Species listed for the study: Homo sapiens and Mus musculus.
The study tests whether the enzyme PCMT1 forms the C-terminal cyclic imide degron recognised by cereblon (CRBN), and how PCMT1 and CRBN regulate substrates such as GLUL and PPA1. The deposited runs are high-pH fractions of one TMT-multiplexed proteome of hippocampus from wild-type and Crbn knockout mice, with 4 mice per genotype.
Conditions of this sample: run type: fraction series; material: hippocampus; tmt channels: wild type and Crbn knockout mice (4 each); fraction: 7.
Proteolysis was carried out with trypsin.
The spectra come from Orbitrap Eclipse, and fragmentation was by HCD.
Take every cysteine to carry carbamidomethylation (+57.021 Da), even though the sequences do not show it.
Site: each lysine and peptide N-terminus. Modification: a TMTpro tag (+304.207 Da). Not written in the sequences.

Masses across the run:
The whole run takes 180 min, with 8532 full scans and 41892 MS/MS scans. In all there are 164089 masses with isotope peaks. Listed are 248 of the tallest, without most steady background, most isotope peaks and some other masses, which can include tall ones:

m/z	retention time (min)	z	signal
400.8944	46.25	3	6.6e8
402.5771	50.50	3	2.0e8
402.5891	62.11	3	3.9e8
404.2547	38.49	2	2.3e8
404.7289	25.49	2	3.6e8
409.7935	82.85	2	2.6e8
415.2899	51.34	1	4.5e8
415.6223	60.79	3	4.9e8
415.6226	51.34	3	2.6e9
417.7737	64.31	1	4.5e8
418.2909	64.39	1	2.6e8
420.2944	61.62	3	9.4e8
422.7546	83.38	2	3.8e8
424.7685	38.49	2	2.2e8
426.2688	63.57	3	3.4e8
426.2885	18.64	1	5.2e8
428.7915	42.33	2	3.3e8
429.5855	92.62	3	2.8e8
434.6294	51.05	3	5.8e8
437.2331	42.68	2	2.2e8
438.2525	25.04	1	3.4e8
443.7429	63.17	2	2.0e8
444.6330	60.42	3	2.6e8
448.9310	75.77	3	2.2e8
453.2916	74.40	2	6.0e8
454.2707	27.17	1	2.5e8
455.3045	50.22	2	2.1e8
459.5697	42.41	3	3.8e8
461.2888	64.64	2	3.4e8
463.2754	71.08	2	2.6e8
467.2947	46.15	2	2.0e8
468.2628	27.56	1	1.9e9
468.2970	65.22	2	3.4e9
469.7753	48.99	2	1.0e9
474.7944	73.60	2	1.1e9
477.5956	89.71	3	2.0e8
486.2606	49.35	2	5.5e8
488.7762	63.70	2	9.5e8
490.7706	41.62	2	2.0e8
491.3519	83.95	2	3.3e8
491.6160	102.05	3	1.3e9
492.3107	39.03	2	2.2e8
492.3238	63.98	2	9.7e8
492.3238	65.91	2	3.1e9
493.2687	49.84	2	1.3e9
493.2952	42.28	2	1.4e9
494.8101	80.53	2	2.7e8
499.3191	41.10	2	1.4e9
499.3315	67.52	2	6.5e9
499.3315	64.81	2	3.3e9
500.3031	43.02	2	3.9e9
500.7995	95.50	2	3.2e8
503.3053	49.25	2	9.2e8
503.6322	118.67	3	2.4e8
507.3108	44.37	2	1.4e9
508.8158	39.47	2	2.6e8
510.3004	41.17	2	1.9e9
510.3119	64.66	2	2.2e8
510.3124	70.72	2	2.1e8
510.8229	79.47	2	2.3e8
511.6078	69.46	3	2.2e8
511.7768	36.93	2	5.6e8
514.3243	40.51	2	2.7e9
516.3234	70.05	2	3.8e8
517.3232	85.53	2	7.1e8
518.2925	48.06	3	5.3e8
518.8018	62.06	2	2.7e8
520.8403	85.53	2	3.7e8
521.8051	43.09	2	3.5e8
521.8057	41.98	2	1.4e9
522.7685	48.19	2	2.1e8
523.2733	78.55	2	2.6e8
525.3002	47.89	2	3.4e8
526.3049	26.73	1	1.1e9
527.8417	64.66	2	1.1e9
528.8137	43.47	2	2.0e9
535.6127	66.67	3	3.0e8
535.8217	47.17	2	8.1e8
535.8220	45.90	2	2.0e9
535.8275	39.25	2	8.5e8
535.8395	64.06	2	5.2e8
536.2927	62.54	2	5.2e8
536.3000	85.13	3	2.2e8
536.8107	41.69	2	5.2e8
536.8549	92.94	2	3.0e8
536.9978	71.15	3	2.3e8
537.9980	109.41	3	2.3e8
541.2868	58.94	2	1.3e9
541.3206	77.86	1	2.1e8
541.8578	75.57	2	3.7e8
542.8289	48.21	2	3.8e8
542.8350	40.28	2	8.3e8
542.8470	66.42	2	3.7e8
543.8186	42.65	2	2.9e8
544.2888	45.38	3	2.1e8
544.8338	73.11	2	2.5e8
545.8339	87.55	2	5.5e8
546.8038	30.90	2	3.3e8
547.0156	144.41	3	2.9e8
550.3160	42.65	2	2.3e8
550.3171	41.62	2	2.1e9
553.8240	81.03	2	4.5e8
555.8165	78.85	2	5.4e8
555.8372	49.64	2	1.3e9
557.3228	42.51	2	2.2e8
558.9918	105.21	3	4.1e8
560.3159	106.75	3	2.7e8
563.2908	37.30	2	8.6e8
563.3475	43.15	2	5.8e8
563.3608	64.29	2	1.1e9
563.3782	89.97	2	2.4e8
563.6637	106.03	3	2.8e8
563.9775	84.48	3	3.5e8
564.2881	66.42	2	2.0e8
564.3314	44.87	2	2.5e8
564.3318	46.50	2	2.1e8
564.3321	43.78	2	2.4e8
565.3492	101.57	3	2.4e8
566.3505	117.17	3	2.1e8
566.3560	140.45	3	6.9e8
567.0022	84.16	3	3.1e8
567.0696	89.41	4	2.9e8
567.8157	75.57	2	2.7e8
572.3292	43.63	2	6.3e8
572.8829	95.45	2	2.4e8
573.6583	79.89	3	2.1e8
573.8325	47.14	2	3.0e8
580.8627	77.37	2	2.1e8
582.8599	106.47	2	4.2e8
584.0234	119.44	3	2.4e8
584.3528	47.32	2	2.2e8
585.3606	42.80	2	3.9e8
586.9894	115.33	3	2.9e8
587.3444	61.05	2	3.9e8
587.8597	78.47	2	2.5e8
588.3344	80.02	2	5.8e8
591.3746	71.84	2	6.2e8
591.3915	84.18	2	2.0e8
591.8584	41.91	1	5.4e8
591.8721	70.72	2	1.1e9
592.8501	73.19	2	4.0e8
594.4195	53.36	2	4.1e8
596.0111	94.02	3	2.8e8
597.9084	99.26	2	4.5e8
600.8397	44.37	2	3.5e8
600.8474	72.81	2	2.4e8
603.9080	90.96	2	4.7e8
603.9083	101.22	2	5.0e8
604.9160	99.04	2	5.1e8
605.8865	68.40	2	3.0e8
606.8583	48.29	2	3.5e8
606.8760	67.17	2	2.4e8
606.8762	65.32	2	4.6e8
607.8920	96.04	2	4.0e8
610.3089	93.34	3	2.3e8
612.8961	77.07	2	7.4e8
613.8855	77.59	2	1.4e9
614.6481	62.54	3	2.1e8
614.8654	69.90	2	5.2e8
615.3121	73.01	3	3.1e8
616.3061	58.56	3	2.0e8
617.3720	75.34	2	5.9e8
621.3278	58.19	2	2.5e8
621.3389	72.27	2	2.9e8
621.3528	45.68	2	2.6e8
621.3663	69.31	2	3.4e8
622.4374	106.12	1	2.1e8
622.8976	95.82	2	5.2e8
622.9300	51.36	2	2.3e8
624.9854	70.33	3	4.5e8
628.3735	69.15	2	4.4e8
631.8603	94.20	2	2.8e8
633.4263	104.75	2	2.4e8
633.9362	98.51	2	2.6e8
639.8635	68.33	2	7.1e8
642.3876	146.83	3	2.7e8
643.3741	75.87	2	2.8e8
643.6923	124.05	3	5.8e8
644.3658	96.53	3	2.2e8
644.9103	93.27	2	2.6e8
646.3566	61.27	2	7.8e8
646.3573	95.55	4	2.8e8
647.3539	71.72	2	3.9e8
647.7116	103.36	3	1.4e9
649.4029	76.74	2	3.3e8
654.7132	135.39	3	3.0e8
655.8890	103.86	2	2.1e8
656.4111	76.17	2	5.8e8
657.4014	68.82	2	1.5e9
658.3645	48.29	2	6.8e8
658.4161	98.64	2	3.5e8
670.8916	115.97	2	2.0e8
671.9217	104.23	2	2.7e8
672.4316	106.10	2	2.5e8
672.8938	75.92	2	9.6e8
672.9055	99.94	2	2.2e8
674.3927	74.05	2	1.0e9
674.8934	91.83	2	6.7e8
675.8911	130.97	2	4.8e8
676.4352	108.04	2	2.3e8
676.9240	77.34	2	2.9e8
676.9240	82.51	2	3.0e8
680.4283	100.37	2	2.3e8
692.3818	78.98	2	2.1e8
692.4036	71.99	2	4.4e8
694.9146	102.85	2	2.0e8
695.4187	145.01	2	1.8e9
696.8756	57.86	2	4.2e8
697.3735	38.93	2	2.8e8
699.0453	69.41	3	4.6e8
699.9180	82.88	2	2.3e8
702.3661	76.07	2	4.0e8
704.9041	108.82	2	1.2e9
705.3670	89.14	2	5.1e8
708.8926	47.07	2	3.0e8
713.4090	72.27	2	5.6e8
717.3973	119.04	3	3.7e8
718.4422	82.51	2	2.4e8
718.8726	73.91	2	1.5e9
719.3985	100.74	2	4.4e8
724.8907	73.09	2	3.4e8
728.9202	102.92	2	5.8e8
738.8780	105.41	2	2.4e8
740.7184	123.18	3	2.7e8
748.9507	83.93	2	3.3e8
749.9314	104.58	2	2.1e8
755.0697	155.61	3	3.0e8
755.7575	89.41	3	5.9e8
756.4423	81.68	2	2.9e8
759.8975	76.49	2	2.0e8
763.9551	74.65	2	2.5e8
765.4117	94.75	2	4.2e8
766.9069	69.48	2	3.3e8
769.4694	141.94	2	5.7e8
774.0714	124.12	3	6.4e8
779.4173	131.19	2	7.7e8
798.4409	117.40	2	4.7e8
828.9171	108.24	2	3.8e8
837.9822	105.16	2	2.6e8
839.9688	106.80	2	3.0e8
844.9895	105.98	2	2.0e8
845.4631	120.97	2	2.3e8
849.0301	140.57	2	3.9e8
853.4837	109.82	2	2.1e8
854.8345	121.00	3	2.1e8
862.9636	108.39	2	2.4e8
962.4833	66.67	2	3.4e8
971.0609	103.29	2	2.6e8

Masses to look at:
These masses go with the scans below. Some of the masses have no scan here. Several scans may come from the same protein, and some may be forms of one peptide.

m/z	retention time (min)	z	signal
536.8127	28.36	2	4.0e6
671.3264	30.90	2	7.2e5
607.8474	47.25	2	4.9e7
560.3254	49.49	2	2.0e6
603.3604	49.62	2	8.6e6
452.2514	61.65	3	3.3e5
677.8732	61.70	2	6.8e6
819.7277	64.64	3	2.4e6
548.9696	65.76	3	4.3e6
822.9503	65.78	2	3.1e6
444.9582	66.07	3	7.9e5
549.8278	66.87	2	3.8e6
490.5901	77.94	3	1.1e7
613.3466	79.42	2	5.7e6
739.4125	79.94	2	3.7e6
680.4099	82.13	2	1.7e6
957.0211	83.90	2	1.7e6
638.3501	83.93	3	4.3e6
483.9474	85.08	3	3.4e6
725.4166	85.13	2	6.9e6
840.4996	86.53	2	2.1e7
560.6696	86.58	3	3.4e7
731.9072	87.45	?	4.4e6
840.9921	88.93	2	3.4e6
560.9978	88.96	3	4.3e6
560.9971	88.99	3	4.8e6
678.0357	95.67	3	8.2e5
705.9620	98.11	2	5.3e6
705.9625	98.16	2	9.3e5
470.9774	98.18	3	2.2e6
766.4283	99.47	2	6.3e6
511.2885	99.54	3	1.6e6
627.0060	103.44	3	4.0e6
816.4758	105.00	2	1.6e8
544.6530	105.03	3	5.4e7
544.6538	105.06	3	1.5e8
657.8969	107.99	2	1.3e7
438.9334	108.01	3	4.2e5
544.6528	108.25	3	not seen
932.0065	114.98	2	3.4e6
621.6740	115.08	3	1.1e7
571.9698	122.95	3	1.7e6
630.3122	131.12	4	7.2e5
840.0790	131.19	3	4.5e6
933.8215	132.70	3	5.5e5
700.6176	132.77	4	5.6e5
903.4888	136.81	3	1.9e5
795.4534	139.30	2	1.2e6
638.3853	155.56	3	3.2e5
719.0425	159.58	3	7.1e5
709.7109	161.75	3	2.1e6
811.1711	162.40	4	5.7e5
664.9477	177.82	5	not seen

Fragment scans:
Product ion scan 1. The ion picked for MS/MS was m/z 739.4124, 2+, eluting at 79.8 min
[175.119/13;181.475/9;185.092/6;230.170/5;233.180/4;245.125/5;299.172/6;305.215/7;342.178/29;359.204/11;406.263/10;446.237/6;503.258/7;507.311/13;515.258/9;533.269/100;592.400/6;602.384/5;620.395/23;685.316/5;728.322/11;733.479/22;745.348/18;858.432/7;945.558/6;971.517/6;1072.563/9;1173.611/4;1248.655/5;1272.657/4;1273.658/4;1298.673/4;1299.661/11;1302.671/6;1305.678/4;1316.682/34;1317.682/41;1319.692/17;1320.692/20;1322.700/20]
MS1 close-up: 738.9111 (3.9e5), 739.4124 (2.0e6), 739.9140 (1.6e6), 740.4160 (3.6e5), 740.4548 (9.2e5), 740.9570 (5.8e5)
Candidate peptides:
* TTLLPDSSPSR (confident)
Source protein: NHS-like protein 1 (Nhsl1, Q8CAF4)
Marked peaks:
mz,ion
533.27,y5
342.18,y3-NH3
620.40,b3
733.48,b4
745.35,y7
507.31,b2
175.12,y1
359.20,y3
728.32,y7-NH3
406.26,b1
1072.56,y10
515.26,y5-H2O
858.43,y8
305.22,whole tag
945.56,b6
446.24,y4
971.52,y9
592.40,a3
185.09,SP internal
245.13,y2-NH3
602.38,b3-H2O

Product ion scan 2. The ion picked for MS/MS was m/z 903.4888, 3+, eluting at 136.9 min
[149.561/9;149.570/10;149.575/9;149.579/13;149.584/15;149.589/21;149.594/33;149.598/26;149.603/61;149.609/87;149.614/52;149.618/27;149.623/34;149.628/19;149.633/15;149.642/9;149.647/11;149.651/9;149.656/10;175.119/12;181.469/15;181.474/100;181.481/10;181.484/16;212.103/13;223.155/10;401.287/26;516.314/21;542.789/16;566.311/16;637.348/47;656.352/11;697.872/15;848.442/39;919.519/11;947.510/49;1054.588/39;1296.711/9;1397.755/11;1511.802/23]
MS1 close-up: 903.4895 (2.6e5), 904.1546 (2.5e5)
Candidate peptides:
* SSSAPNVHINTIEPVNIDDLIR (confident)
Source protein: Serine/threonine-protein kinase B-raf (Braf, P28028)
Marked peaks:
mz,ion
947.51,b7
637.35,b4
1054.59,y9
848.44,b6
401.29,y3
1511.80,y13
516.31,y4
542.79,b8 2+
566.31,b3
697.87,b11-H2O 2+
175.12,y1
656.35,b10 2+
919.52,a7
1397.76,y12
1296.71,y11

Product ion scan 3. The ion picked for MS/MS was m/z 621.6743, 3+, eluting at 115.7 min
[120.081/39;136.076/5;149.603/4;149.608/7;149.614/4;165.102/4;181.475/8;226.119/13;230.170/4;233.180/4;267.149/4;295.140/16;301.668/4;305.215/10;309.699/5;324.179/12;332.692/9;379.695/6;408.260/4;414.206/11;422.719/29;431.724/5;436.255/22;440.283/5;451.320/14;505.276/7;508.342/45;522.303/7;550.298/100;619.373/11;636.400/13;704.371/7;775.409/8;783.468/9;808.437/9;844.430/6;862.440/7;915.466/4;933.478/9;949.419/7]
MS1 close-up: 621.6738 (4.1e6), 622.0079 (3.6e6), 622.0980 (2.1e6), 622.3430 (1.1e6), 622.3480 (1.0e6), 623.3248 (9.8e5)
Candidate peptides:
* MNPQSAFFQGK (confident)
Source protein: Sterol carrier protein 2 (Scp2, P32020)
Marked peaks:
mz,ion
550.30,b2
508.34,y2
120.08,immonium F
436.26,b1
451.32,y1
226.12,PQ internal
636.40,y3
619.37,y3-NH3
305.22,whole tag
783.47,y4
933.48,b6
775.41,b4
522.30,a2
862.44,b5
844.43,b5-H2O
408.26,a1
915.47,b6-H2O

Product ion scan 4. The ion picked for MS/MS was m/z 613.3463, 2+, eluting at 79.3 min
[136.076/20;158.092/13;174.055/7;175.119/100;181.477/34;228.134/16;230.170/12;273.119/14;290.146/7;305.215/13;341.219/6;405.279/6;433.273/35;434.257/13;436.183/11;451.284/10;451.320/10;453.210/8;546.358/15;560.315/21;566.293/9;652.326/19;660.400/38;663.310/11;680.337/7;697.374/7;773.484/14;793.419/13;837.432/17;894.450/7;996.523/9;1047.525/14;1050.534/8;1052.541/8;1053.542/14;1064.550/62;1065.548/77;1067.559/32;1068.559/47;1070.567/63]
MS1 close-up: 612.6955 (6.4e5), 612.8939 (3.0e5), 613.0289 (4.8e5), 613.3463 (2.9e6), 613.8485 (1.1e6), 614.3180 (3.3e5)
Candidate peptides:
* QLNLYDR (fairly confident)
* QINIYDR (doubtful)
I/L variants: identical fragment masses.
Source protein: Succinate dehydrogenase assembly factor 2, mitochondrial (Sdhaf2, Q8C6I2) (or a close relative)
Marked peaks under the best match:
mz,ion
175.12,y1
660.40,b3
433.27,b1
136.08,immonium Y
546.36,b2
773.48,b4
273.12,y2-NH3
158.09,y1-NH3
305.22,whole tag
793.42,y6
436.18,y3-NH3
663.31,y5-NH3
566.29,y4
453.21,y3
680.34,y5
290.15,y2
405.28,a1
341.22,LNL internal

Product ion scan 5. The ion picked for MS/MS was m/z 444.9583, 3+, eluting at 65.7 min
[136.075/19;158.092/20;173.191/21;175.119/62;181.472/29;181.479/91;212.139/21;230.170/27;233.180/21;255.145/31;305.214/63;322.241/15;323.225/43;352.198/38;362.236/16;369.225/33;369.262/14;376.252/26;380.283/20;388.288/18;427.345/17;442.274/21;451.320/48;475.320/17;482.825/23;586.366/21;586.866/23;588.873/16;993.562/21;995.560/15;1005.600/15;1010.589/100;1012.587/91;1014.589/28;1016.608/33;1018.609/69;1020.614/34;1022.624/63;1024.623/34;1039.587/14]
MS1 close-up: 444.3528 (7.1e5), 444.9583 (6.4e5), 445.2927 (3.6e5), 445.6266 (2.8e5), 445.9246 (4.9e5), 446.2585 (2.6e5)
Candidate peptides:
* GIRPGPK (doubtful)
* GLRPGPK (doubtful)
I/L variants: identical fragment masses.
Source protein: G patch domain-containing protein 2 (Gpatch2, Q7TQC7) (or a close relative), if the peptide is right
Marked peaks under the best match:
mz,ion
305.21,whole tag
451.32,y1
475.32,b2
362.24,b1

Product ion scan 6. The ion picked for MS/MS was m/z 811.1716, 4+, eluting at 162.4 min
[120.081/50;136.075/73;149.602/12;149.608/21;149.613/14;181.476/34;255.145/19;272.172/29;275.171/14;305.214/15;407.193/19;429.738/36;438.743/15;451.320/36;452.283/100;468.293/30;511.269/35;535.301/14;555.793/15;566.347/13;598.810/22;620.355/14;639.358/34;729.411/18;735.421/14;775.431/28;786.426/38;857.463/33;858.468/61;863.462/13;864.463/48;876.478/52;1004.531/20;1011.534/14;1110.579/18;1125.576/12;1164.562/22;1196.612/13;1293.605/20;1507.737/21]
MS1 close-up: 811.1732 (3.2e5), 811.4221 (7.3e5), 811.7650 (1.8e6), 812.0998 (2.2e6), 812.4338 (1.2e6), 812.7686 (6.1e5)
Candidate peptides:
* FPPETYALVGQQVTLECFAFGNPVPR (confident)
Source protein: Contactin-2 (Cntn2, Q61330)
Marked peaks:
mz,ion
452.28,b1
136.08,immonium Y
858.47,b5-H2O
876.48,b5
120.08,immonium F
786.43,y7
639.36,y6
857.46,y8
468.29,y4
272.17,y2
775.43,b4
1164.56,y10
1507.74,y13
1004.53,y9
1293.61,y11
255.15,y2-NH3
1110.58,b7
305.21,whole tag
Another precursor seems to contribute: LTSEEFNAIFTFYDK/3 at m/z 811.77, with y1 451.32, y2 566.35, y3 729.41, b4 735.42, b5 864.46, b6 1011.53, b7 1125.58, b8 1196.61

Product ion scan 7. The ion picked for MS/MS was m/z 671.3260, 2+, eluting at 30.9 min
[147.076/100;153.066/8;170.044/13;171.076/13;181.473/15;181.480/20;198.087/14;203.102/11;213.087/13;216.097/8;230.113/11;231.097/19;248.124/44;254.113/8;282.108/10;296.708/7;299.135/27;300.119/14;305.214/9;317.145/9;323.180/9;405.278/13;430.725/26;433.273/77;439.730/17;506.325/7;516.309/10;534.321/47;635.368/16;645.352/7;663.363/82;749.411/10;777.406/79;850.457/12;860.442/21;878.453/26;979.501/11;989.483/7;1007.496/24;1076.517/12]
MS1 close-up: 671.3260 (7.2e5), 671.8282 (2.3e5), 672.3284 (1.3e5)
Candidate peptides:
* QTENTESTQ (confident)
Source protein: Large ribosomal subunit protein mL39 (Mrpl39, Q9JKF7)
Marked peaks:
mz,ion
147.08,y1
663.36,b3
777.41,b4
433.27,b1
534.32,b2
248.12,y2
878.45,b5
1007.50,b6
860.44,b5-H2O
231.10,y2-NH3
635.37,a3
198.09,NT-H2O internal
405.28,a1
1076.52,b7-H2O
850.46,a5
979.50,a6
230.11,y2-H2O
516.31,b2-H2O
749.41,a4
305.21,whole tag
317.15,y3-H2O
216.10,NT internal
989.48,b6-H2O
645.35,b3-H2O
506.33,a2

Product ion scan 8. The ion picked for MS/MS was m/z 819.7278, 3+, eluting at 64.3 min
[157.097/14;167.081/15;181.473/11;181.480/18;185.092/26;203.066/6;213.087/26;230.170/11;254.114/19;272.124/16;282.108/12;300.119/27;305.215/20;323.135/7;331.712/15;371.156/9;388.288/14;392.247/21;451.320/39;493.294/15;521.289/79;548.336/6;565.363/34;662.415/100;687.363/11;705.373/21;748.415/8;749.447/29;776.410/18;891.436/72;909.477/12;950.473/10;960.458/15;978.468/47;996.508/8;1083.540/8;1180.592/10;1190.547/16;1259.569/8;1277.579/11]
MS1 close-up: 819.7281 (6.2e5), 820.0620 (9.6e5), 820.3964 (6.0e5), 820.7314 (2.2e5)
Candidate peptides:
* SEPSADSPDSPSSCSPNK (confident)
Source protein: NHS-like protein 1 (Nhsl1, Q8CAF4)
Marked peaks:
mz,ion
662.42,y3
521.29,b2
891.44,b6
978.47,b7
451.32,y1
565.36,y2
749.45,y4
300.12,DSP internal
185.09,PS internal
213.09,PD internal
705.37,b4
392.25,b1
305.22,whole tag
254.11,SPS-H2O internal
776.41,b5
272.12,SPS internal
1190.55,b9
960.46,b7-H2O
167.08,PS-H2O internal
493.29,a2
331.71,y3 2+
157.10,PS-CO internal
282.11,DSP-H2O internal
909.48,y5
1277.58,b10
687.36,b4-H2O
1180.59,y8
950.47,a7
371.16,PSAD internal
1259.57,b10-H2O
748.42,a5
996.51,y6
1083.54,y7
548.34,y2-NH3
203.07,DS internal

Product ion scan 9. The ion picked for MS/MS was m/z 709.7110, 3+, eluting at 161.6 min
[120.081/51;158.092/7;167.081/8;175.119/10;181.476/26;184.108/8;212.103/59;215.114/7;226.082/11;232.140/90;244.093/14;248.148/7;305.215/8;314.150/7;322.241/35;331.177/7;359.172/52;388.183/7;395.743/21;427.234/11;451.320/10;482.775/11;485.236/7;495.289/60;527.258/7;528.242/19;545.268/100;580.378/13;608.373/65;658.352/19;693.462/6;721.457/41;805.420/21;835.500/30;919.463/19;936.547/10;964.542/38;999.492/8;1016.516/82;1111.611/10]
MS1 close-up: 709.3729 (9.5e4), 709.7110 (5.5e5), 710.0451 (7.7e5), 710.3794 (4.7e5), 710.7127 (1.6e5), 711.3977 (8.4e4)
Candidate peptides:
* W(+3.99)LLNEFPNFIPTDGR (fairly confident)
Source protein: Contactin-2 (Cntn2, Q61330)
Marked peaks:
mz,ion
545.27,y5
232.14,y2
1016.52,y9
608.37,b2
495.29,b1
212.10,PN internal
359.17,FPN internal
120.08,immonium F
721.46,b3
964.54,b5
835.50,b4
805.42,y7
919.46,y8
528.24,y5-NH3
658.35,y6
244.09,NE internal
580.38,a2
226.08,NE-H2O internal
175.12,y1
936.55,a5
1111.61,b6
305.22,whole tag
184.11,PN-CO internal
999.49,y9-NH3
215.11,y2-NH3
158.09,y1-NH3
527.26,y5-H2O
693.46,a3

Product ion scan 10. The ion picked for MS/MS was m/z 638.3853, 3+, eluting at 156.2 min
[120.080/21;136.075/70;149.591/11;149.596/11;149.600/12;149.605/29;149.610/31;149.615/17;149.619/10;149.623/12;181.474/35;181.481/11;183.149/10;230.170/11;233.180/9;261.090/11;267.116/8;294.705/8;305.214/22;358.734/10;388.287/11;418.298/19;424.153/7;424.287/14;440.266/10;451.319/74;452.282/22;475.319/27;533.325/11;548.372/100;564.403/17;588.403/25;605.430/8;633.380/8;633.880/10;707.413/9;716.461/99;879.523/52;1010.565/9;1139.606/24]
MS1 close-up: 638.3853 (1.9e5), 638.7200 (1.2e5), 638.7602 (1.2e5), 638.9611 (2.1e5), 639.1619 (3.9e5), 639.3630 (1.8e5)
Candidate peptides:
* LGLQYMELIPK (confident)
Source protein: LIM and cysteine-rich domains protein 1 (Lmcd1, Q8VEE1)
Marked peaks:
mz,ion
548.37,y2
716.46,b4
451.32,y1
136.08,immonium Y
879.52,b5
475.32,b2
588.40,b3
1139.61,b7
305.21,whole tag
418.30,b1
261.09,ME internal
1010.57,b6
424.15,YME internal

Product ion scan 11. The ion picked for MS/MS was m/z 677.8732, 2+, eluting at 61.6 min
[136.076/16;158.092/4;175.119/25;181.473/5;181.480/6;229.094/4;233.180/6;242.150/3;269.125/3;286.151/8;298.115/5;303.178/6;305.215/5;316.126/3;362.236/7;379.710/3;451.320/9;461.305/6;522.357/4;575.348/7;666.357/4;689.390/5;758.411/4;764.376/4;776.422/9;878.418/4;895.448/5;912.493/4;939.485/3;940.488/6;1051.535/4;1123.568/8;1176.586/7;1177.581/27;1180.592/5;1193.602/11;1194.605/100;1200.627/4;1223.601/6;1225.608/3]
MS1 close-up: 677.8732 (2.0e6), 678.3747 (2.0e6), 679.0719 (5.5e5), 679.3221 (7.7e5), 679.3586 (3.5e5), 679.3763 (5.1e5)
Candidate peptides:
* GVNNSYIQR (confident)
Source protein: cGMP-specific 3',5'-cyclic phosphodiesterase (Pde5a, Q8CG03)
Marked peaks:
mz,ion
175.12,y1
136.08,immonium Y
776.42,b5
286.15,y2-NH3
575.35,b3
362.24,b1
461.31,b2
303.18,y2
689.39,b4
298.12,NNS-H2O internal
305.22,whole tag
158.09,y1-NH3
758.41,b5-H2O
666.36,y5
939.49,b6
316.13,NNS internal

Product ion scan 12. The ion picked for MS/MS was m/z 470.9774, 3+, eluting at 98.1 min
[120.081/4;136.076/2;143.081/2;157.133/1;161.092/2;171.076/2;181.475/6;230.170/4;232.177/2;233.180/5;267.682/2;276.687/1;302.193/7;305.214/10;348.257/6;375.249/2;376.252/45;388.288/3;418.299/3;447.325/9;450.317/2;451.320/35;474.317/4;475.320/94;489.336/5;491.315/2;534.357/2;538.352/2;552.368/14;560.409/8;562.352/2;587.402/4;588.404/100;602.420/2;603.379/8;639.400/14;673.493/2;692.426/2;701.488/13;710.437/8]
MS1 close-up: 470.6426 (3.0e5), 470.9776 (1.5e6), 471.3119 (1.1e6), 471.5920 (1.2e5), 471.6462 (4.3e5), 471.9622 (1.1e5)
Candidate peptides:
* AVLIASTK (confident)
Source protein: [F-actin]-monooxygenase MICAL3 (Mical3, Q8CJ19)
Marked peaks:
mz,ion
588.40,b3
475.32,b2
376.25,b1
451.32,y1
639.40,y3
552.37,y2
701.49,b4
305.21,whole tag
447.33,a2
560.41,a3
710.44,y4
348.26,a1
692.43,y4-H2O
534.36,y2-H2O
673.49,a4
267.68,y2-H2O 2+
276.69,y2 2+

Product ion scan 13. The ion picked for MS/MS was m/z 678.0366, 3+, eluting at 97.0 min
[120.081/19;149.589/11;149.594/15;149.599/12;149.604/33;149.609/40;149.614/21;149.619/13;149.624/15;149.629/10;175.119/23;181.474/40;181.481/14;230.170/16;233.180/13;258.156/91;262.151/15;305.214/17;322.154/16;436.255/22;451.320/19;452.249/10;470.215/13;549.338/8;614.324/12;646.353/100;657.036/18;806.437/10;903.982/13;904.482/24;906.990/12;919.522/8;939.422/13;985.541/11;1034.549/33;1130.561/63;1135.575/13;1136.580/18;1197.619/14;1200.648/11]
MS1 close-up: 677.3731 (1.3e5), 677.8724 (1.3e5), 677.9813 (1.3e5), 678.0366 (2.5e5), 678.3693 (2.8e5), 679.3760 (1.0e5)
Candidate peptides:
* M(+15.99)AGVRPDNVAEVVAGAR (fairly confident)
Source protein: Kelch repeat and BTB domain-containing protein 11 (Kbtbd11, Q8BNW9)
Marked peaks:
mz,ion
175.12,y1
436.26,y9 2+
305.21,whole tag
1197.62,y12
985.54,y10
452.25,b1

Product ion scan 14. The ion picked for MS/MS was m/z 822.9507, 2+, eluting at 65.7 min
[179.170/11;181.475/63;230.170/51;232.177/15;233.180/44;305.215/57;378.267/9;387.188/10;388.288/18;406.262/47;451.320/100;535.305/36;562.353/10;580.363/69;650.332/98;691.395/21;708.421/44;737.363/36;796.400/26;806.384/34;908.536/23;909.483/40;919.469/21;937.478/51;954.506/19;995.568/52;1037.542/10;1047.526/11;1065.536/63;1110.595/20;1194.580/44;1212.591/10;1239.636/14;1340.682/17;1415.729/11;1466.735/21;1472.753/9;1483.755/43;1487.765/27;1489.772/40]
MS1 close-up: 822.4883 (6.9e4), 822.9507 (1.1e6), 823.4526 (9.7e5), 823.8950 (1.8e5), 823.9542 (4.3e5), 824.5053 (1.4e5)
Candidate peptides:
* TEDSSLQEK (confident)
Source protein: [F-actin]-monooxygenase MICAL3 (Mical3, Q8CJ19)
Marked peaks:
mz,ion
451.32,y1
650.33,b3
580.36,y2
1065.54,b7
305.22,whole tag
995.57,y6
937.48,b6
406.26,b1
708.42,y3
1194.58,b8
909.48,a6
737.36,b4
535.31,b2
806.38,b5-H2O
908.54,y5
691.40,y3-NH3
919.47,b6-H2O
1110.60,y7
1239.64,y8
1047.53,b7-H2O
1037.54,a7
562.35,y2-H2O
378.27,a1

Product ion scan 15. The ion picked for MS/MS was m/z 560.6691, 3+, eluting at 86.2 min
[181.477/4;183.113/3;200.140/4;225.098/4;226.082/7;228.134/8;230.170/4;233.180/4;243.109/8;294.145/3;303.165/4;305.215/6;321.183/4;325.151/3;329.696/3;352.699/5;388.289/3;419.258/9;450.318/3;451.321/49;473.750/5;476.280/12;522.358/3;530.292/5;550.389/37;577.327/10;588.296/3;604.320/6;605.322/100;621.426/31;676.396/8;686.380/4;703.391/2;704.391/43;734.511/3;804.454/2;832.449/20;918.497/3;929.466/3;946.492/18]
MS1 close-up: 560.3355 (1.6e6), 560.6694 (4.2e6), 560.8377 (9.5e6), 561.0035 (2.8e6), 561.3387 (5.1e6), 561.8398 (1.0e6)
Candidate peptides:
* NGEVQNLAVK (confident)
Source protein: Cullin-associated NEDD8-dissociated protein 1 (Cand1, Q6ZQ38) (or a close relative)
Marked peaks:
mz,ion
605.32,b3
451.32,y1
704.39,b4
550.39,y2
621.43,y3
832.45,b5
946.49,b6
476.28,b2
577.33,a3
419.26,b1
228.13,VQ internal
243.11,QN internal
676.40,a4
305.22,whole tag
686.38,b4-H2O
200.14,VQ-CO internal
588.30,b3-NH3
929.47,b6-NH3
734.51,y4
918.50,a6
804.45,a5

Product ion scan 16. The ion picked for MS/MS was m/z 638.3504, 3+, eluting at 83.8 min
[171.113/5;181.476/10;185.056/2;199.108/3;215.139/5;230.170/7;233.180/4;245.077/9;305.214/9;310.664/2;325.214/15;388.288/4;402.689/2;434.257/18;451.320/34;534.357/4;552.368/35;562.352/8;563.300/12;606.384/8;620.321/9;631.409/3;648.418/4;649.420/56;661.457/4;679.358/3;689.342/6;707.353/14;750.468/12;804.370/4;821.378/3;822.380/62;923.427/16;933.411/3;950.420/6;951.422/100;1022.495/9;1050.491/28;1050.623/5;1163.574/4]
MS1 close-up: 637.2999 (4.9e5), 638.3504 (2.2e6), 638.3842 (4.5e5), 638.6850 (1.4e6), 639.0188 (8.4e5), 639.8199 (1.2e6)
Candidate peptides:
* EEGSDEVLTPTK (confident)
Source protein: NHS-like protein 1 (Nhsl1, Q8CAF4)
Marked peaks:
mz,ion
951.42,b6
822.38,b5
649.42,y3
552.37,y2
451.32,y1
1050.49,b7
434.26,b1
923.43,a6
325.21,y3 2+
707.35,b4
563.30,b2
750.47,y4
620.32,b3
305.21,whole tag
1022.50,a7
245.08,DE internal
689.34,b4-H2O
171.11,TP-CO internal
215.14,LT internal
1163.57,b8
804.37,b5-H2O
534.36,y2-H2O
199.11,TP internal
933.41,b6-H2O
631.41,y3-H2O
679.36,a4

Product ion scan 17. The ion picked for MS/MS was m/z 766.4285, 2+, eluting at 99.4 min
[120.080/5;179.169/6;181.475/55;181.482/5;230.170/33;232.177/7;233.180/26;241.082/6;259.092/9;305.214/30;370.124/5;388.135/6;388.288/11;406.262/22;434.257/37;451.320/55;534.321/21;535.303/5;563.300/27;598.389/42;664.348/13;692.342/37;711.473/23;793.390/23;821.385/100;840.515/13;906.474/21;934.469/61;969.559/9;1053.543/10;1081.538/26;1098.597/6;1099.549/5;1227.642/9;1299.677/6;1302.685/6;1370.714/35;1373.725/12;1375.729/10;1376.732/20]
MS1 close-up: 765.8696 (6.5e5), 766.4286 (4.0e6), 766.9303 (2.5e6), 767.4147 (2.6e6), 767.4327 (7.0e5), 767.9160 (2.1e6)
Candidate peptides:
* EEEELFK (confident)
Source protein: Acyl-coenzyme A thioesterase 9, mitochondrial (Acot9, Q9R0X4)
Marked peaks:
mz,ion
821.39,b4
934.47,b5
451.32,y1
598.39,y2
692.34,b3
434.26,b1
305.21,whole tag
563.30,b2
1081.54,b6
793.39,a4
711.47,y3
406.26,a1
906.47,a5
840.52,y4
664.35,a3
1053.54,a6
969.56,y5
259.09,EE internal
241.08,EE-H2O internal
1098.60,y6
388.14,EEE internal
120.08,immonium F
370.12,EEE-H2O internal
535.30,a2

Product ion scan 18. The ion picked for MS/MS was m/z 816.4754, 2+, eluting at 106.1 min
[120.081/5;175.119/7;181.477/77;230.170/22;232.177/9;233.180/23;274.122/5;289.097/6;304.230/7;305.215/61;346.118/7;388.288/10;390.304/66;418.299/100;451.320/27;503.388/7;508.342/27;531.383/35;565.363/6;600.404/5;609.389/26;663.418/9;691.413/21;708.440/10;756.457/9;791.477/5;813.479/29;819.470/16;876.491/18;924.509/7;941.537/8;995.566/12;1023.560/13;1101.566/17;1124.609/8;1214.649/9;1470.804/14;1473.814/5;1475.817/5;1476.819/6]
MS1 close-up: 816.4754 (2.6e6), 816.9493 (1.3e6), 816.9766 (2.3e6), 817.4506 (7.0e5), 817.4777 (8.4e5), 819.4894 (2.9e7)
Candidate peptides:
* IICQGFTGK (confident)
Source protein: Succinate--CoA ligase [ADP/GDP-forming] subunit alpha, mitochondrial (Suclg1, Q9WUM5)
Marked peaks:
mz,ion
418.30,b1
390.30,a1
305.22,whole tag
531.38,b2
813.48,y5
508.34,y2
451.32,y1
609.39,y3
691.41,b3
876.49,b5
1101.57,y7
819.47,b4
1023.56,b6
995.57,a6
1214.65,y8
756.46,y4
663.42,a3
1124.61,b7
941.54,y6
924.51,y6-NH3
346.12,CQG internal
503.39,a2
289.10,CQ internal
120.08,immonium F
791.48,a4
274.12,IC internal

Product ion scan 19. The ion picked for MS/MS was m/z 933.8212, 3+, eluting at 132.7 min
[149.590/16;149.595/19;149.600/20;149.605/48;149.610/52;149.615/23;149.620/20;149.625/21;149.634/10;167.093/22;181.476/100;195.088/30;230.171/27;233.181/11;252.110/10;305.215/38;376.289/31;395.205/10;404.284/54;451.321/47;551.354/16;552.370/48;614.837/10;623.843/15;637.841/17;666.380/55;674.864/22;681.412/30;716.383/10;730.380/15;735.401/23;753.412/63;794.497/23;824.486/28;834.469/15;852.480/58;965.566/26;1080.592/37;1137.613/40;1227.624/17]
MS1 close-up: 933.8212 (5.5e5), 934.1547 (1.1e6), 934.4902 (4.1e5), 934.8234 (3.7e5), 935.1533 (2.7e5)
Candidate peptides:
* VFDSVLDGHGQLSDCALETK (confident)
Source protein: F-box/WD repeat-containing protein 5 (Fbxw5, Q9QXW2)
Marked peaks:
mz,ion
753.41,b4
852.48,b5
666.38,b3
404.28,b1
552.37,y2
451.32,y1
1137.61,b8
305.22,whole tag
1080.59,b7
376.29,a1
681.41,y3
195.09,GH internal
824.49,a5
965.57,b6
794.50,y4
735.40,b4-H2O
167.09,GH-CO internal
1227.62,y8
637.84,b9 2+
551.35,b2
834.47,b5-H2O
730.38,b11 2+
252.11,GHG internal

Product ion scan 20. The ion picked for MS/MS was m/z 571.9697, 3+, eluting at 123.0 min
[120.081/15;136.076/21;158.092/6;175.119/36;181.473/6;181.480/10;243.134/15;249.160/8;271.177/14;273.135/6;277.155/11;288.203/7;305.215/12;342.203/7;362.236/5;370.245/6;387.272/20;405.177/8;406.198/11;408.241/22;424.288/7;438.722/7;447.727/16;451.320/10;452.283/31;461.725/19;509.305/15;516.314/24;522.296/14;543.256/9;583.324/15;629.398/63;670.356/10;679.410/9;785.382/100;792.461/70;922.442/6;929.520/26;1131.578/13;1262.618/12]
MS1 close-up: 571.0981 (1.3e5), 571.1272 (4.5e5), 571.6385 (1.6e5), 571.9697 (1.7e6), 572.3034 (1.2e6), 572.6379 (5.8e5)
Candidate peptides:
* FMSDHYLEVLR (confident)
Source protein: Kelch repeat and BTB domain-containing protein 11 (Kbtbd11, Q8BNW9)
Marked peaks:
mz,ion
785.38,b4
792.46,y6
629.40,y5
175.12,y1
452.28,b1
929.52,y7
516.31,y4
136.08,immonium Y
387.27,y3
461.73,b5 2+
583.32,b2
120.08,immonium F
243.13,LE internal
271.18,y2-NH3
1131.58,y9
305.22,whole tag
1262.62,y10
406.20,YLE internal
277.16,YL internal
670.36,b3
543.26,b6 2+
249.16,YL-CO internal
424.29,a1
342.20,LEV internal
288.20,y2
158.09,y1-NH3
922.44,b5
370.25,y3-NH3

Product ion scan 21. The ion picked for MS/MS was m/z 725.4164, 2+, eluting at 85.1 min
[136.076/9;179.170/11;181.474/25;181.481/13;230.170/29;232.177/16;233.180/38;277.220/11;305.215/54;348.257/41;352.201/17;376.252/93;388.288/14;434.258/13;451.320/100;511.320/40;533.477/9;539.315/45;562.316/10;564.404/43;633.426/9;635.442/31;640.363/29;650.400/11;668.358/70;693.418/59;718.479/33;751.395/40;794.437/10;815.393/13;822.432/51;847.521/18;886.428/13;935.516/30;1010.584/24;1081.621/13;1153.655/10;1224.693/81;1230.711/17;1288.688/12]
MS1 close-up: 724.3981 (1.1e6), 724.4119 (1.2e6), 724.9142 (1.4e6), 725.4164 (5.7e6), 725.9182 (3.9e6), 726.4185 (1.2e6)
Candidate peptides:
* AYEM(+15.99)ALK (confident)
Source protein: Glycolipid transfer protein (Gltp, Q9JL62)
Marked peaks:
mz,ion
451.32,y1
376.25,b1
668.36,b3
693.42,p-CH4SO 2+
305.22,whole tag
822.43,b5-CH4SO
539.32,b2
564.40,y2
348.26,a1
751.40,b4-CH4SO
511.32,a2
718.48,y4-CH4SO
635.44,y3
935.52,b6-CH4SO
640.36,a3
1010.58,y6-CH4SO
847.52,y5-CH4SO
815.39,b4
886.43,b5
136.08,immonium Y

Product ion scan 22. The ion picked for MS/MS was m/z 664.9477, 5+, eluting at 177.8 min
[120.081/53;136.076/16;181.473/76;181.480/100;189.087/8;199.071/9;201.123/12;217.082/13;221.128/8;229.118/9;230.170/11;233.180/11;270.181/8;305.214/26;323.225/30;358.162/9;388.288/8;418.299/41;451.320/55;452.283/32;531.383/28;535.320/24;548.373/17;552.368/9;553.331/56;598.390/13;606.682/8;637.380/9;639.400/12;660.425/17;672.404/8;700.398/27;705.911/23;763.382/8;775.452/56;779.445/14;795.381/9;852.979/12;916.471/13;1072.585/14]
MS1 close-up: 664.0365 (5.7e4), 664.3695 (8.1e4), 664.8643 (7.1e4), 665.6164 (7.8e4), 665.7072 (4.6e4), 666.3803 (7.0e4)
Candidate peptides:
* ILEDLDSLGVLVCYM(+15.99)HNHNHSTK as its M+1 isotope (fairly confident)
Source protein: Acyl-coenzyme A thioesterase 9, mitochondrial (Acot9, Q9R0X4)
Marked peaks:
mz,ion
775.45,b4
451.32,y1
418.30,b1
531.38,b2
305.21,whole tag
660.43,b3
136.08,immonium Y
1072.59,b7-H2O
639.40,y3
552.37,y2
358.16,LED internal
270.18,LGV internal

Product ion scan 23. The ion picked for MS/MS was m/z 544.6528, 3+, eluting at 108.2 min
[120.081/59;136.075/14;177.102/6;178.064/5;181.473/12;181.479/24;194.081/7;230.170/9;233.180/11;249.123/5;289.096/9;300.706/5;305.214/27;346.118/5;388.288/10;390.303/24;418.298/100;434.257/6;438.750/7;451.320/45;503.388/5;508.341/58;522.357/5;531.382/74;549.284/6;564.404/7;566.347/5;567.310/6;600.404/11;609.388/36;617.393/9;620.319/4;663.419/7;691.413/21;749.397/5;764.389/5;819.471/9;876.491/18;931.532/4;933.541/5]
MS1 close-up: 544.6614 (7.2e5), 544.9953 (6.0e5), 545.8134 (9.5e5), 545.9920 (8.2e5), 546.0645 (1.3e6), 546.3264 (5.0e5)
The same neutral mass as scan 18, at another charge, but 2 min later. The peaks in common include scan 18's b1, b2, b3, b4, b5, y1, y2 and y3.
Candidate peptides:
* IICQGFTGK (confident)
Source protein: Succinate--CoA ligase [ADP/GDP-forming] subunit alpha, mitochondrial (Suclg1, Q9WUM5)
Marked peaks:
mz,ion
418.30,b1
531.38,b2
120.08,immonium F
508.34,y2
451.32,y1
609.39,y3
305.21,whole tag
390.30,a1
691.41,b3
876.49,b5
819.47,b4
289.10,CQ internal
663.42,a3
346.12,CQG internal
503.39,a2
249.12,FT internal

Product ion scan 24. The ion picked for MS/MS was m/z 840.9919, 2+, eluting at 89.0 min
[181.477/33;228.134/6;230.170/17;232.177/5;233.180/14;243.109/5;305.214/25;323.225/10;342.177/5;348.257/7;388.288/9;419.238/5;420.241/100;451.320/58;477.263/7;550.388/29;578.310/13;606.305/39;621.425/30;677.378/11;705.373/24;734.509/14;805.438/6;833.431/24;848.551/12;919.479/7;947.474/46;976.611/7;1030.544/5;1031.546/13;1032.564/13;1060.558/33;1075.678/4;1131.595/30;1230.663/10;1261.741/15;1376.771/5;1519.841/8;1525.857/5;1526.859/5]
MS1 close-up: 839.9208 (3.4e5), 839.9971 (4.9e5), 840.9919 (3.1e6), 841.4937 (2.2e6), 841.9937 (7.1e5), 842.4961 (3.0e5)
Relative to scan 15, the neutral mass is about 0.98 Da heavier. Shared peaks include scan 15's y1, y2, y3 and y4. Shifted by that mass: that scan's b1 to 420.24, b2 to 477.26, b3 to 606.31, b4 to 705.37, b5 to 833.43.
Candidate peptides:
* N(+0.98)GEVQNLAVK (confident)
Source protein: Cullin-associated NEDD8-dissociated protein 1 (Cand1, Q6ZQ38) (or a close relative)
Marked peaks:
mz,ion
420.24,b1
451.32,y1
947.47,b6
606.31,b3
1060.56,b7
621.43,y3
1131.60,b8
550.39,y2
305.21,whole tag
833.43,b5
705.37,b4
1261.74,y9
734.51,y4
1032.56,a7
578.31,a3
848.55,y5
677.38,a4
1230.66,b9
919.48,a6
477.26,b2
976.61,y6
228.13,VQ internal
805.44,a5
243.11,QN internal
342.18,VQN internal
1075.68,y7

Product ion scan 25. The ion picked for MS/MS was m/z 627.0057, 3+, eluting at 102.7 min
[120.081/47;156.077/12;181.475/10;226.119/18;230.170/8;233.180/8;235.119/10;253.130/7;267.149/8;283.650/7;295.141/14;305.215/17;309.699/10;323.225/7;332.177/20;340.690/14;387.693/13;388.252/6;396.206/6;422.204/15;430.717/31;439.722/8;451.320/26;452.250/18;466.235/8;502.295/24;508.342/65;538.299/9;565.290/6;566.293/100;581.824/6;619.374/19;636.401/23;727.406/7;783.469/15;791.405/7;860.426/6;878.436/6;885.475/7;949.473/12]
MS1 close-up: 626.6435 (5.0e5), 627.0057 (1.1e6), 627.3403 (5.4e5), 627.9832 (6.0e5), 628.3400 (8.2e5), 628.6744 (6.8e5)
Against scan 3, this peptide measures about 15.99 Da heavier. Shared peaks include that scan's y1, y2, y3 and y4. Shifted by that mass: scan 3's b1 to 452.25, b2 to 566.29, b4 to 791.41, b5 to 878.44, b6 to 949.47.
Candidate peptides:
* M(+15.99)NPQSAFFQGK (confident)
Source protein: Sterol carrier protein 2 (Scp2, P32020)
Marked peaks:
mz,ion
566.29,b2
508.34,y2
120.08,immonium F
451.32,y1
502.30,b2-CH4SO
636.40,y3
619.37,y3-NH3
452.25,b1
226.12,PQ internal
305.22,whole tag
783.47,y4
949.47,b6
538.30,a2
791.41,b4
727.41,b4-CH4SO
885.48,b6-CH4SO
878.44,b5
860.43,b5-H2O

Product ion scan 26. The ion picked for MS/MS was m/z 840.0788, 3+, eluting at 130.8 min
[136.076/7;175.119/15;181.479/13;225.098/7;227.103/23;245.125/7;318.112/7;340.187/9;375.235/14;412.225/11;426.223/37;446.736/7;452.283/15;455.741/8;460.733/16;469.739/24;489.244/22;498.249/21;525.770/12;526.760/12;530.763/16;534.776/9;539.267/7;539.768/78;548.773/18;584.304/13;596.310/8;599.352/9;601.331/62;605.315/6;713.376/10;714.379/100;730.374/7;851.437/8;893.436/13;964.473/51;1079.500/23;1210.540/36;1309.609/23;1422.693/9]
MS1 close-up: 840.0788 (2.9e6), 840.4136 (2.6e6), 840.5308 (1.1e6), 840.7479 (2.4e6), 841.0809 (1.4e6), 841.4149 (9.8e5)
Candidate peptides:
* FFDHSGTLVMDAYEPEISR (confident)
Source protein: Signal peptidase complex subunit 2 (Spcs2, Q9CYN2)
Marked peaks:
mz,ion
714.38,b3
539.77,b7-H2O 2+
601.33,y5
964.47,y8
426.22,b4 2+
1210.54,y10
469.74,b5 2+
1309.61,y11
227.10,EP internal
1079.50,y9
489.24,b6-H2O 2+
498.25,b6 2+
548.77,b7 2+
460.73,b5-H2O 2+
175.12,y1
452.28,b1
375.24,y3
893.44,y7
584.30,y5-NH3
340.19,PEI internal
599.35,b2
1422.69,y12
851.44,b4
596.31,b8-H2O 2+
318.11,MDA internal
730.37,y6
136.08,immonium Y
225.10,HS internal
245.13,y2-NH3
605.32,b8 2+

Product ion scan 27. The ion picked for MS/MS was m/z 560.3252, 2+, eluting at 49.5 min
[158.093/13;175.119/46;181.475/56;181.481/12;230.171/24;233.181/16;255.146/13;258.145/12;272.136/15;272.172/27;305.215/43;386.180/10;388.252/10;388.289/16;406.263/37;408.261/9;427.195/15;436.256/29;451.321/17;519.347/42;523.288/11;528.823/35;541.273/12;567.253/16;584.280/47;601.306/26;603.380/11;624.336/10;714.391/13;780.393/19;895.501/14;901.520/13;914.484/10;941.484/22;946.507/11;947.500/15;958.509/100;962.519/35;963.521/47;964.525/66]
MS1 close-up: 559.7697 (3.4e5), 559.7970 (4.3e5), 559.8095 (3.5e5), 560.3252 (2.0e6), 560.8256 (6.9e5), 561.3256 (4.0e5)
Candidate peptides:
* TLPTNNR (fairly confident)
Source protein: Testis-expressed protein 10 (Tex10, Q3URQ0)
Marked peaks:
mz,ion
584.28,y5-NH3
175.12,y1
305.22,whole tag
519.35,b2
406.26,b1
601.31,y5
427.20,PTNN internal
272.14,y2-NH3
158.09,y1-NH3
714.39,y6
386.18,y3-NH3

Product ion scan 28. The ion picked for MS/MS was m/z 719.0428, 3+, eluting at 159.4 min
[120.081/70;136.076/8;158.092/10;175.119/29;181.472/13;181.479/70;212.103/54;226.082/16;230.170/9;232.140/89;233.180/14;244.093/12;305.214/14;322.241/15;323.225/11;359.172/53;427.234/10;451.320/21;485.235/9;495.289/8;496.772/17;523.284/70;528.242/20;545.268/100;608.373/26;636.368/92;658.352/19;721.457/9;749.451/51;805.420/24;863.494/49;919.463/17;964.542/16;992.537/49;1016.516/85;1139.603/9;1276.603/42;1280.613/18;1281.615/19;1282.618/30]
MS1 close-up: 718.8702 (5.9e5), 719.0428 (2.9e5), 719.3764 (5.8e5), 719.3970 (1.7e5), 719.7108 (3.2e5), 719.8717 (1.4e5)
Against scan 9, this peptide measures about 28.00 Da heavier. The peaks in common include that scan's y1, y2, y5, y6, y7, y8 and y9. Moved by the same mass: scan 9's b1 to 523.28, b2 to 636.37, b3 to 749.45, b4 to 863.49, b5 to 992.54.
Candidate peptides:
* W(+31.99)LLNEFPNFIPTDGR (fairly confident)
Source protein: Contactin-2 (Cntn2, Q61330)
Marked peaks:
mz,ion
545.27,y5
636.37,b2
232.14,y2
1016.52,y9
523.28,b1
120.08,immonium F
212.10,PN internal
359.17,FPN internal
749.45,b3
992.54,b5
863.49,b4
175.12,y1
608.37,a2
805.42,y7
528.24,y5-NH3
658.35,y6
919.46,y8
226.08,NE-H2O internal
964.54,a5
305.21,whole tag
244.09,NE internal
158.09,y1-NH3
721.46,a3
1139.60,b6
495.29,a1

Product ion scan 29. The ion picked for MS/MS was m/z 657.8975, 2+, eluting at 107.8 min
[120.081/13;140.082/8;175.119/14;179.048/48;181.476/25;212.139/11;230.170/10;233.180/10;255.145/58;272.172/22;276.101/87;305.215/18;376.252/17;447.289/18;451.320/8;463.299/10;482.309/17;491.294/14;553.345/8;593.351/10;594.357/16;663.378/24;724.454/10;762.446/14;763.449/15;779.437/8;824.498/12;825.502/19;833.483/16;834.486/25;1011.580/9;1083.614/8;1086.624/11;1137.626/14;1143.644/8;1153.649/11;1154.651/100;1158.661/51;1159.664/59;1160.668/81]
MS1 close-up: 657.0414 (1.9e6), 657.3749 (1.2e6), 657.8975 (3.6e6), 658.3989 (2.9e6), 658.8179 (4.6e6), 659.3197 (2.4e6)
Candidate peptides:
* WTAVAPLPR (confident)
Source protein: Kelch repeat and BTB domain-containing protein 11 (Kbtbd11, Q8BNW9)
Marked peaks:
mz,ion
255.15,y2-NH3
663.38,b3
272.17,y2
305.22,whole tag
482.31,y4
833.48,b5
762.45,b4
175.12,y1
491.29,b1
824.50,y8
463.30,a1
553.35,y5

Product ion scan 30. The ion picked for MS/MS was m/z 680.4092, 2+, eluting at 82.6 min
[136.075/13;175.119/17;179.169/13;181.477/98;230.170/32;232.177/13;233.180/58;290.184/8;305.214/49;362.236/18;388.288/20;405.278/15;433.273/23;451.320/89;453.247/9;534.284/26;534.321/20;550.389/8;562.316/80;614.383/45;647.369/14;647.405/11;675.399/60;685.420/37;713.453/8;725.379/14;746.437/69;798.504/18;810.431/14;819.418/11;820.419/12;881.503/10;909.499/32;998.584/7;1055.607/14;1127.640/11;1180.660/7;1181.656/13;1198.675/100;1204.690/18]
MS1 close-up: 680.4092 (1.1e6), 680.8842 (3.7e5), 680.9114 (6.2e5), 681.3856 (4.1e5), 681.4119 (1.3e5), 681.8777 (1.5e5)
Candidate peptides:
* GAELAYK (confident)
Source protein: Anoctamin-8 (Ano8, Q6PB70)
Marked peaks:
mz,ion
451.32,y1
562.32,b3
746.44,b5
675.40,b4
305.21,whole tag
614.38,y2
685.42,y3
909.50,b6
433.27,b2
534.32,a3
362.24,b1
798.50,y4
405.28,a2
136.08,immonium Y
647.41,a4
881.50,a6
998.58,y6

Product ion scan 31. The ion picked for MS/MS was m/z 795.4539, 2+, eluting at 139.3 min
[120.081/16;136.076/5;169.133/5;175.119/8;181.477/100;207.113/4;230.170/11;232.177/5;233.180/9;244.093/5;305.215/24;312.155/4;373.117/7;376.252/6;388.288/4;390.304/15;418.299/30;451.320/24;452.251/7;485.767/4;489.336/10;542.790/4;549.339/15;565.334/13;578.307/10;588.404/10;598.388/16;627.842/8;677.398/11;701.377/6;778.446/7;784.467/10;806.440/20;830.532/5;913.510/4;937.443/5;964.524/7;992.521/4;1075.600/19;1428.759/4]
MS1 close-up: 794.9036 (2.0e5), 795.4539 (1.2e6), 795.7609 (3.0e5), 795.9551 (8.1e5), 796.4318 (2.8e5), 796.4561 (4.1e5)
Candidate peptides:
* LMQEWFK (confident)
Source protein: [F-actin]-monooxygenase MICAL3 (Mical3, Q8CJ19)
Marked peaks:
mz,ion
418.30,b1
305.22,whole tag
451.32,y1
806.44,b4
598.39,y2
120.08,immonium F
390.30,a1
549.34,b2
677.40,b3
784.47,y3
964.52,a5
778.45,a4
913.51,y4
992.52,b5

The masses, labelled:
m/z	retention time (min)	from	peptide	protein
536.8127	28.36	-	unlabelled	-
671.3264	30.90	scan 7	QTENTESTQ	Mrpl39
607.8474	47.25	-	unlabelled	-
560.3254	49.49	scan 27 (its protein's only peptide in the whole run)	TLPTNNR	Tex10 (rests on one peptide)
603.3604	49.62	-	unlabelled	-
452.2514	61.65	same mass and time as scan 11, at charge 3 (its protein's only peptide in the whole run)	GVNNSYIQR	Pde5a (rests on one peptide)
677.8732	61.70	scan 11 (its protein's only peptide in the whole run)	GVNNSYIQR	Pde5a (rests on one peptide)
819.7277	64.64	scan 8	SEPSADSPDSPSSCSPNK	Nhsl1
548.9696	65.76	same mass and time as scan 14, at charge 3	TEDSSLQEK	Mical3
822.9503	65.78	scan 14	TEDSSLQEK	Mical3
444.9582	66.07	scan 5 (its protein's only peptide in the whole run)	GIRPGPK (only a guess)	Gpatch2 (or a close relative), if the peptide is right (rests on one peptide)
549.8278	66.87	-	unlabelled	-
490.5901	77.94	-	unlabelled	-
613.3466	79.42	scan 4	QLNLYDR	Sdhaf2 (or a close relative)
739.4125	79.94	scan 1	TTLLPDSSPSR	Nhsl1
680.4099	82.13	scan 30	GAELAYK	Ano8
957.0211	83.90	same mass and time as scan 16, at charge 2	EEGSDEVLTPTK	Nhsl1
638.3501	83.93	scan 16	EEGSDEVLTPTK	Nhsl1
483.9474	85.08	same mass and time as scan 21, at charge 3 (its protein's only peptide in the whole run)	AYEM(+15.99)ALK	Gltp (rests on one peptide)
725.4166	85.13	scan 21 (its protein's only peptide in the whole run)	AYEM(+15.99)ALK	Gltp (rests on one peptide)
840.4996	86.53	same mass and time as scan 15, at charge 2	NGEVQNLAVK	Cand1 (or a close relative)
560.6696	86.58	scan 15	NGEVQNLAVK	Cand1 (or a close relative)
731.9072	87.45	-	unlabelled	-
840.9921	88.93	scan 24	N(+0.98)GEVQNLAVK	Cand1 (or a close relative)
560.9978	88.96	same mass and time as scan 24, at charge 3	N(+0.98)GEVQNLAVK	Cand1 (or a close relative)
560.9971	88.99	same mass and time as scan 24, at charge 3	N(+0.98)GEVQNLAVK	Cand1 (or a close relative)
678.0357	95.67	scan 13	M(+15.99)AGVRPDNVAEVVAGAR	Kbtbd11
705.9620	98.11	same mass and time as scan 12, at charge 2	AVLIASTK	Mical3
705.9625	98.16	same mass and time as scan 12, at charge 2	AVLIASTK	Mical3
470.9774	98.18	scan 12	AVLIASTK	Mical3
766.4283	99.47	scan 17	EEEELFK	Acot9
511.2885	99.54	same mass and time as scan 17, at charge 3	EEEELFK	Acot9
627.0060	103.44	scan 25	M(+15.99)NPQSAFFQGK	Scp2
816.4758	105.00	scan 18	IICQGFTGK	Suclg1
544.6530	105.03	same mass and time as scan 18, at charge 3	IICQGFTGK	Suclg1
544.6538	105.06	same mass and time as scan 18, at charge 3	IICQGFTGK	Suclg1
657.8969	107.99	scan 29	WTAVAPLPR	Kbtbd11
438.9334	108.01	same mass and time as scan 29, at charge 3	WTAVAPLPR	Kbtbd11
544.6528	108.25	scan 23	IICQGFTGK	Suclg1
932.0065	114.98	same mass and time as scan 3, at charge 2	MNPQSAFFQGK	Scp2
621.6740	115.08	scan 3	MNPQSAFFQGK	Scp2
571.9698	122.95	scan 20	FMSDHYLEVLR	Kbtbd11
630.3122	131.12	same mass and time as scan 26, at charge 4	FFDHSGTLVMDAYEPEISR	Spcs2
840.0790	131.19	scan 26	FFDHSGTLVMDAYEPEISR	Spcs2
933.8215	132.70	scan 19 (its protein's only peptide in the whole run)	VFDSVLDGHGQLSDCALETK	Fbxw5 (rests on one peptide)
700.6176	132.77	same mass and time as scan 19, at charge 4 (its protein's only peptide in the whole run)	VFDSVLDGHGQLSDCALETK	Fbxw5 (rests on one peptide)
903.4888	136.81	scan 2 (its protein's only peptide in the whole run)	SSSAPNVHINTIEPVNIDDLIR	Braf (rests on one peptide)
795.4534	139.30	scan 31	LMQEWFK	Mical3
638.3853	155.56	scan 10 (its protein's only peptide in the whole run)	LGLQYMELIPK	Lmcd1 (rests on one peptide)
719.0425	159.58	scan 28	W(+31.99)LLNEFPNFIPTDGR	Cntn2
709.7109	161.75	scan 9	W(+3.99)LLNEFPNFIPTDGR	Cntn2
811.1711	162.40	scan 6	FPPETYALVGQQVTLECFAFGNPVPR	Cntn2
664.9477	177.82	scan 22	ILEDLDSLGVLVCYM(+15.99)HNHNHSTK as its M+1 isotope	Acot9

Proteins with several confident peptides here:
- Scans 1, 8 and 16: 3 peptides of NHS-like protein 1 (Nhsl1, Q8CAF4). These scans cover residues 1169-1179, 1329-1340 and 1445-1462 of its 1587 residues.
- Scans 6, 9 and 28: 2 peptides of Contactin-2 (Cntn2, Q61330). These scans cover residues 170-184 and 247-272 of its 1040 residues.
- Scans 12, 14 and 31: 3 peptides of [F-actin]-monooxygenase MICAL3 (Mical3, Q8CJ19). These scans cover residues 641-648, 1534-1542 and 1884-1890 of its 1993 residues.
- Scans 13, 20 and 29: 3 peptides of Kelch repeat and BTB domain-containing protein 11 (Kbtbd11, Q8BNW9). These scans cover residues 202-218, 264-274 and 441-449 of its 633 residues.
- Scans 17 and 22: 2 peptides of Acyl-coenzyme A thioesterase 9, mitochondrial (Acot9, Q9R0X4). These scans cover residues 115-137 and 225-231 of its 439 residues.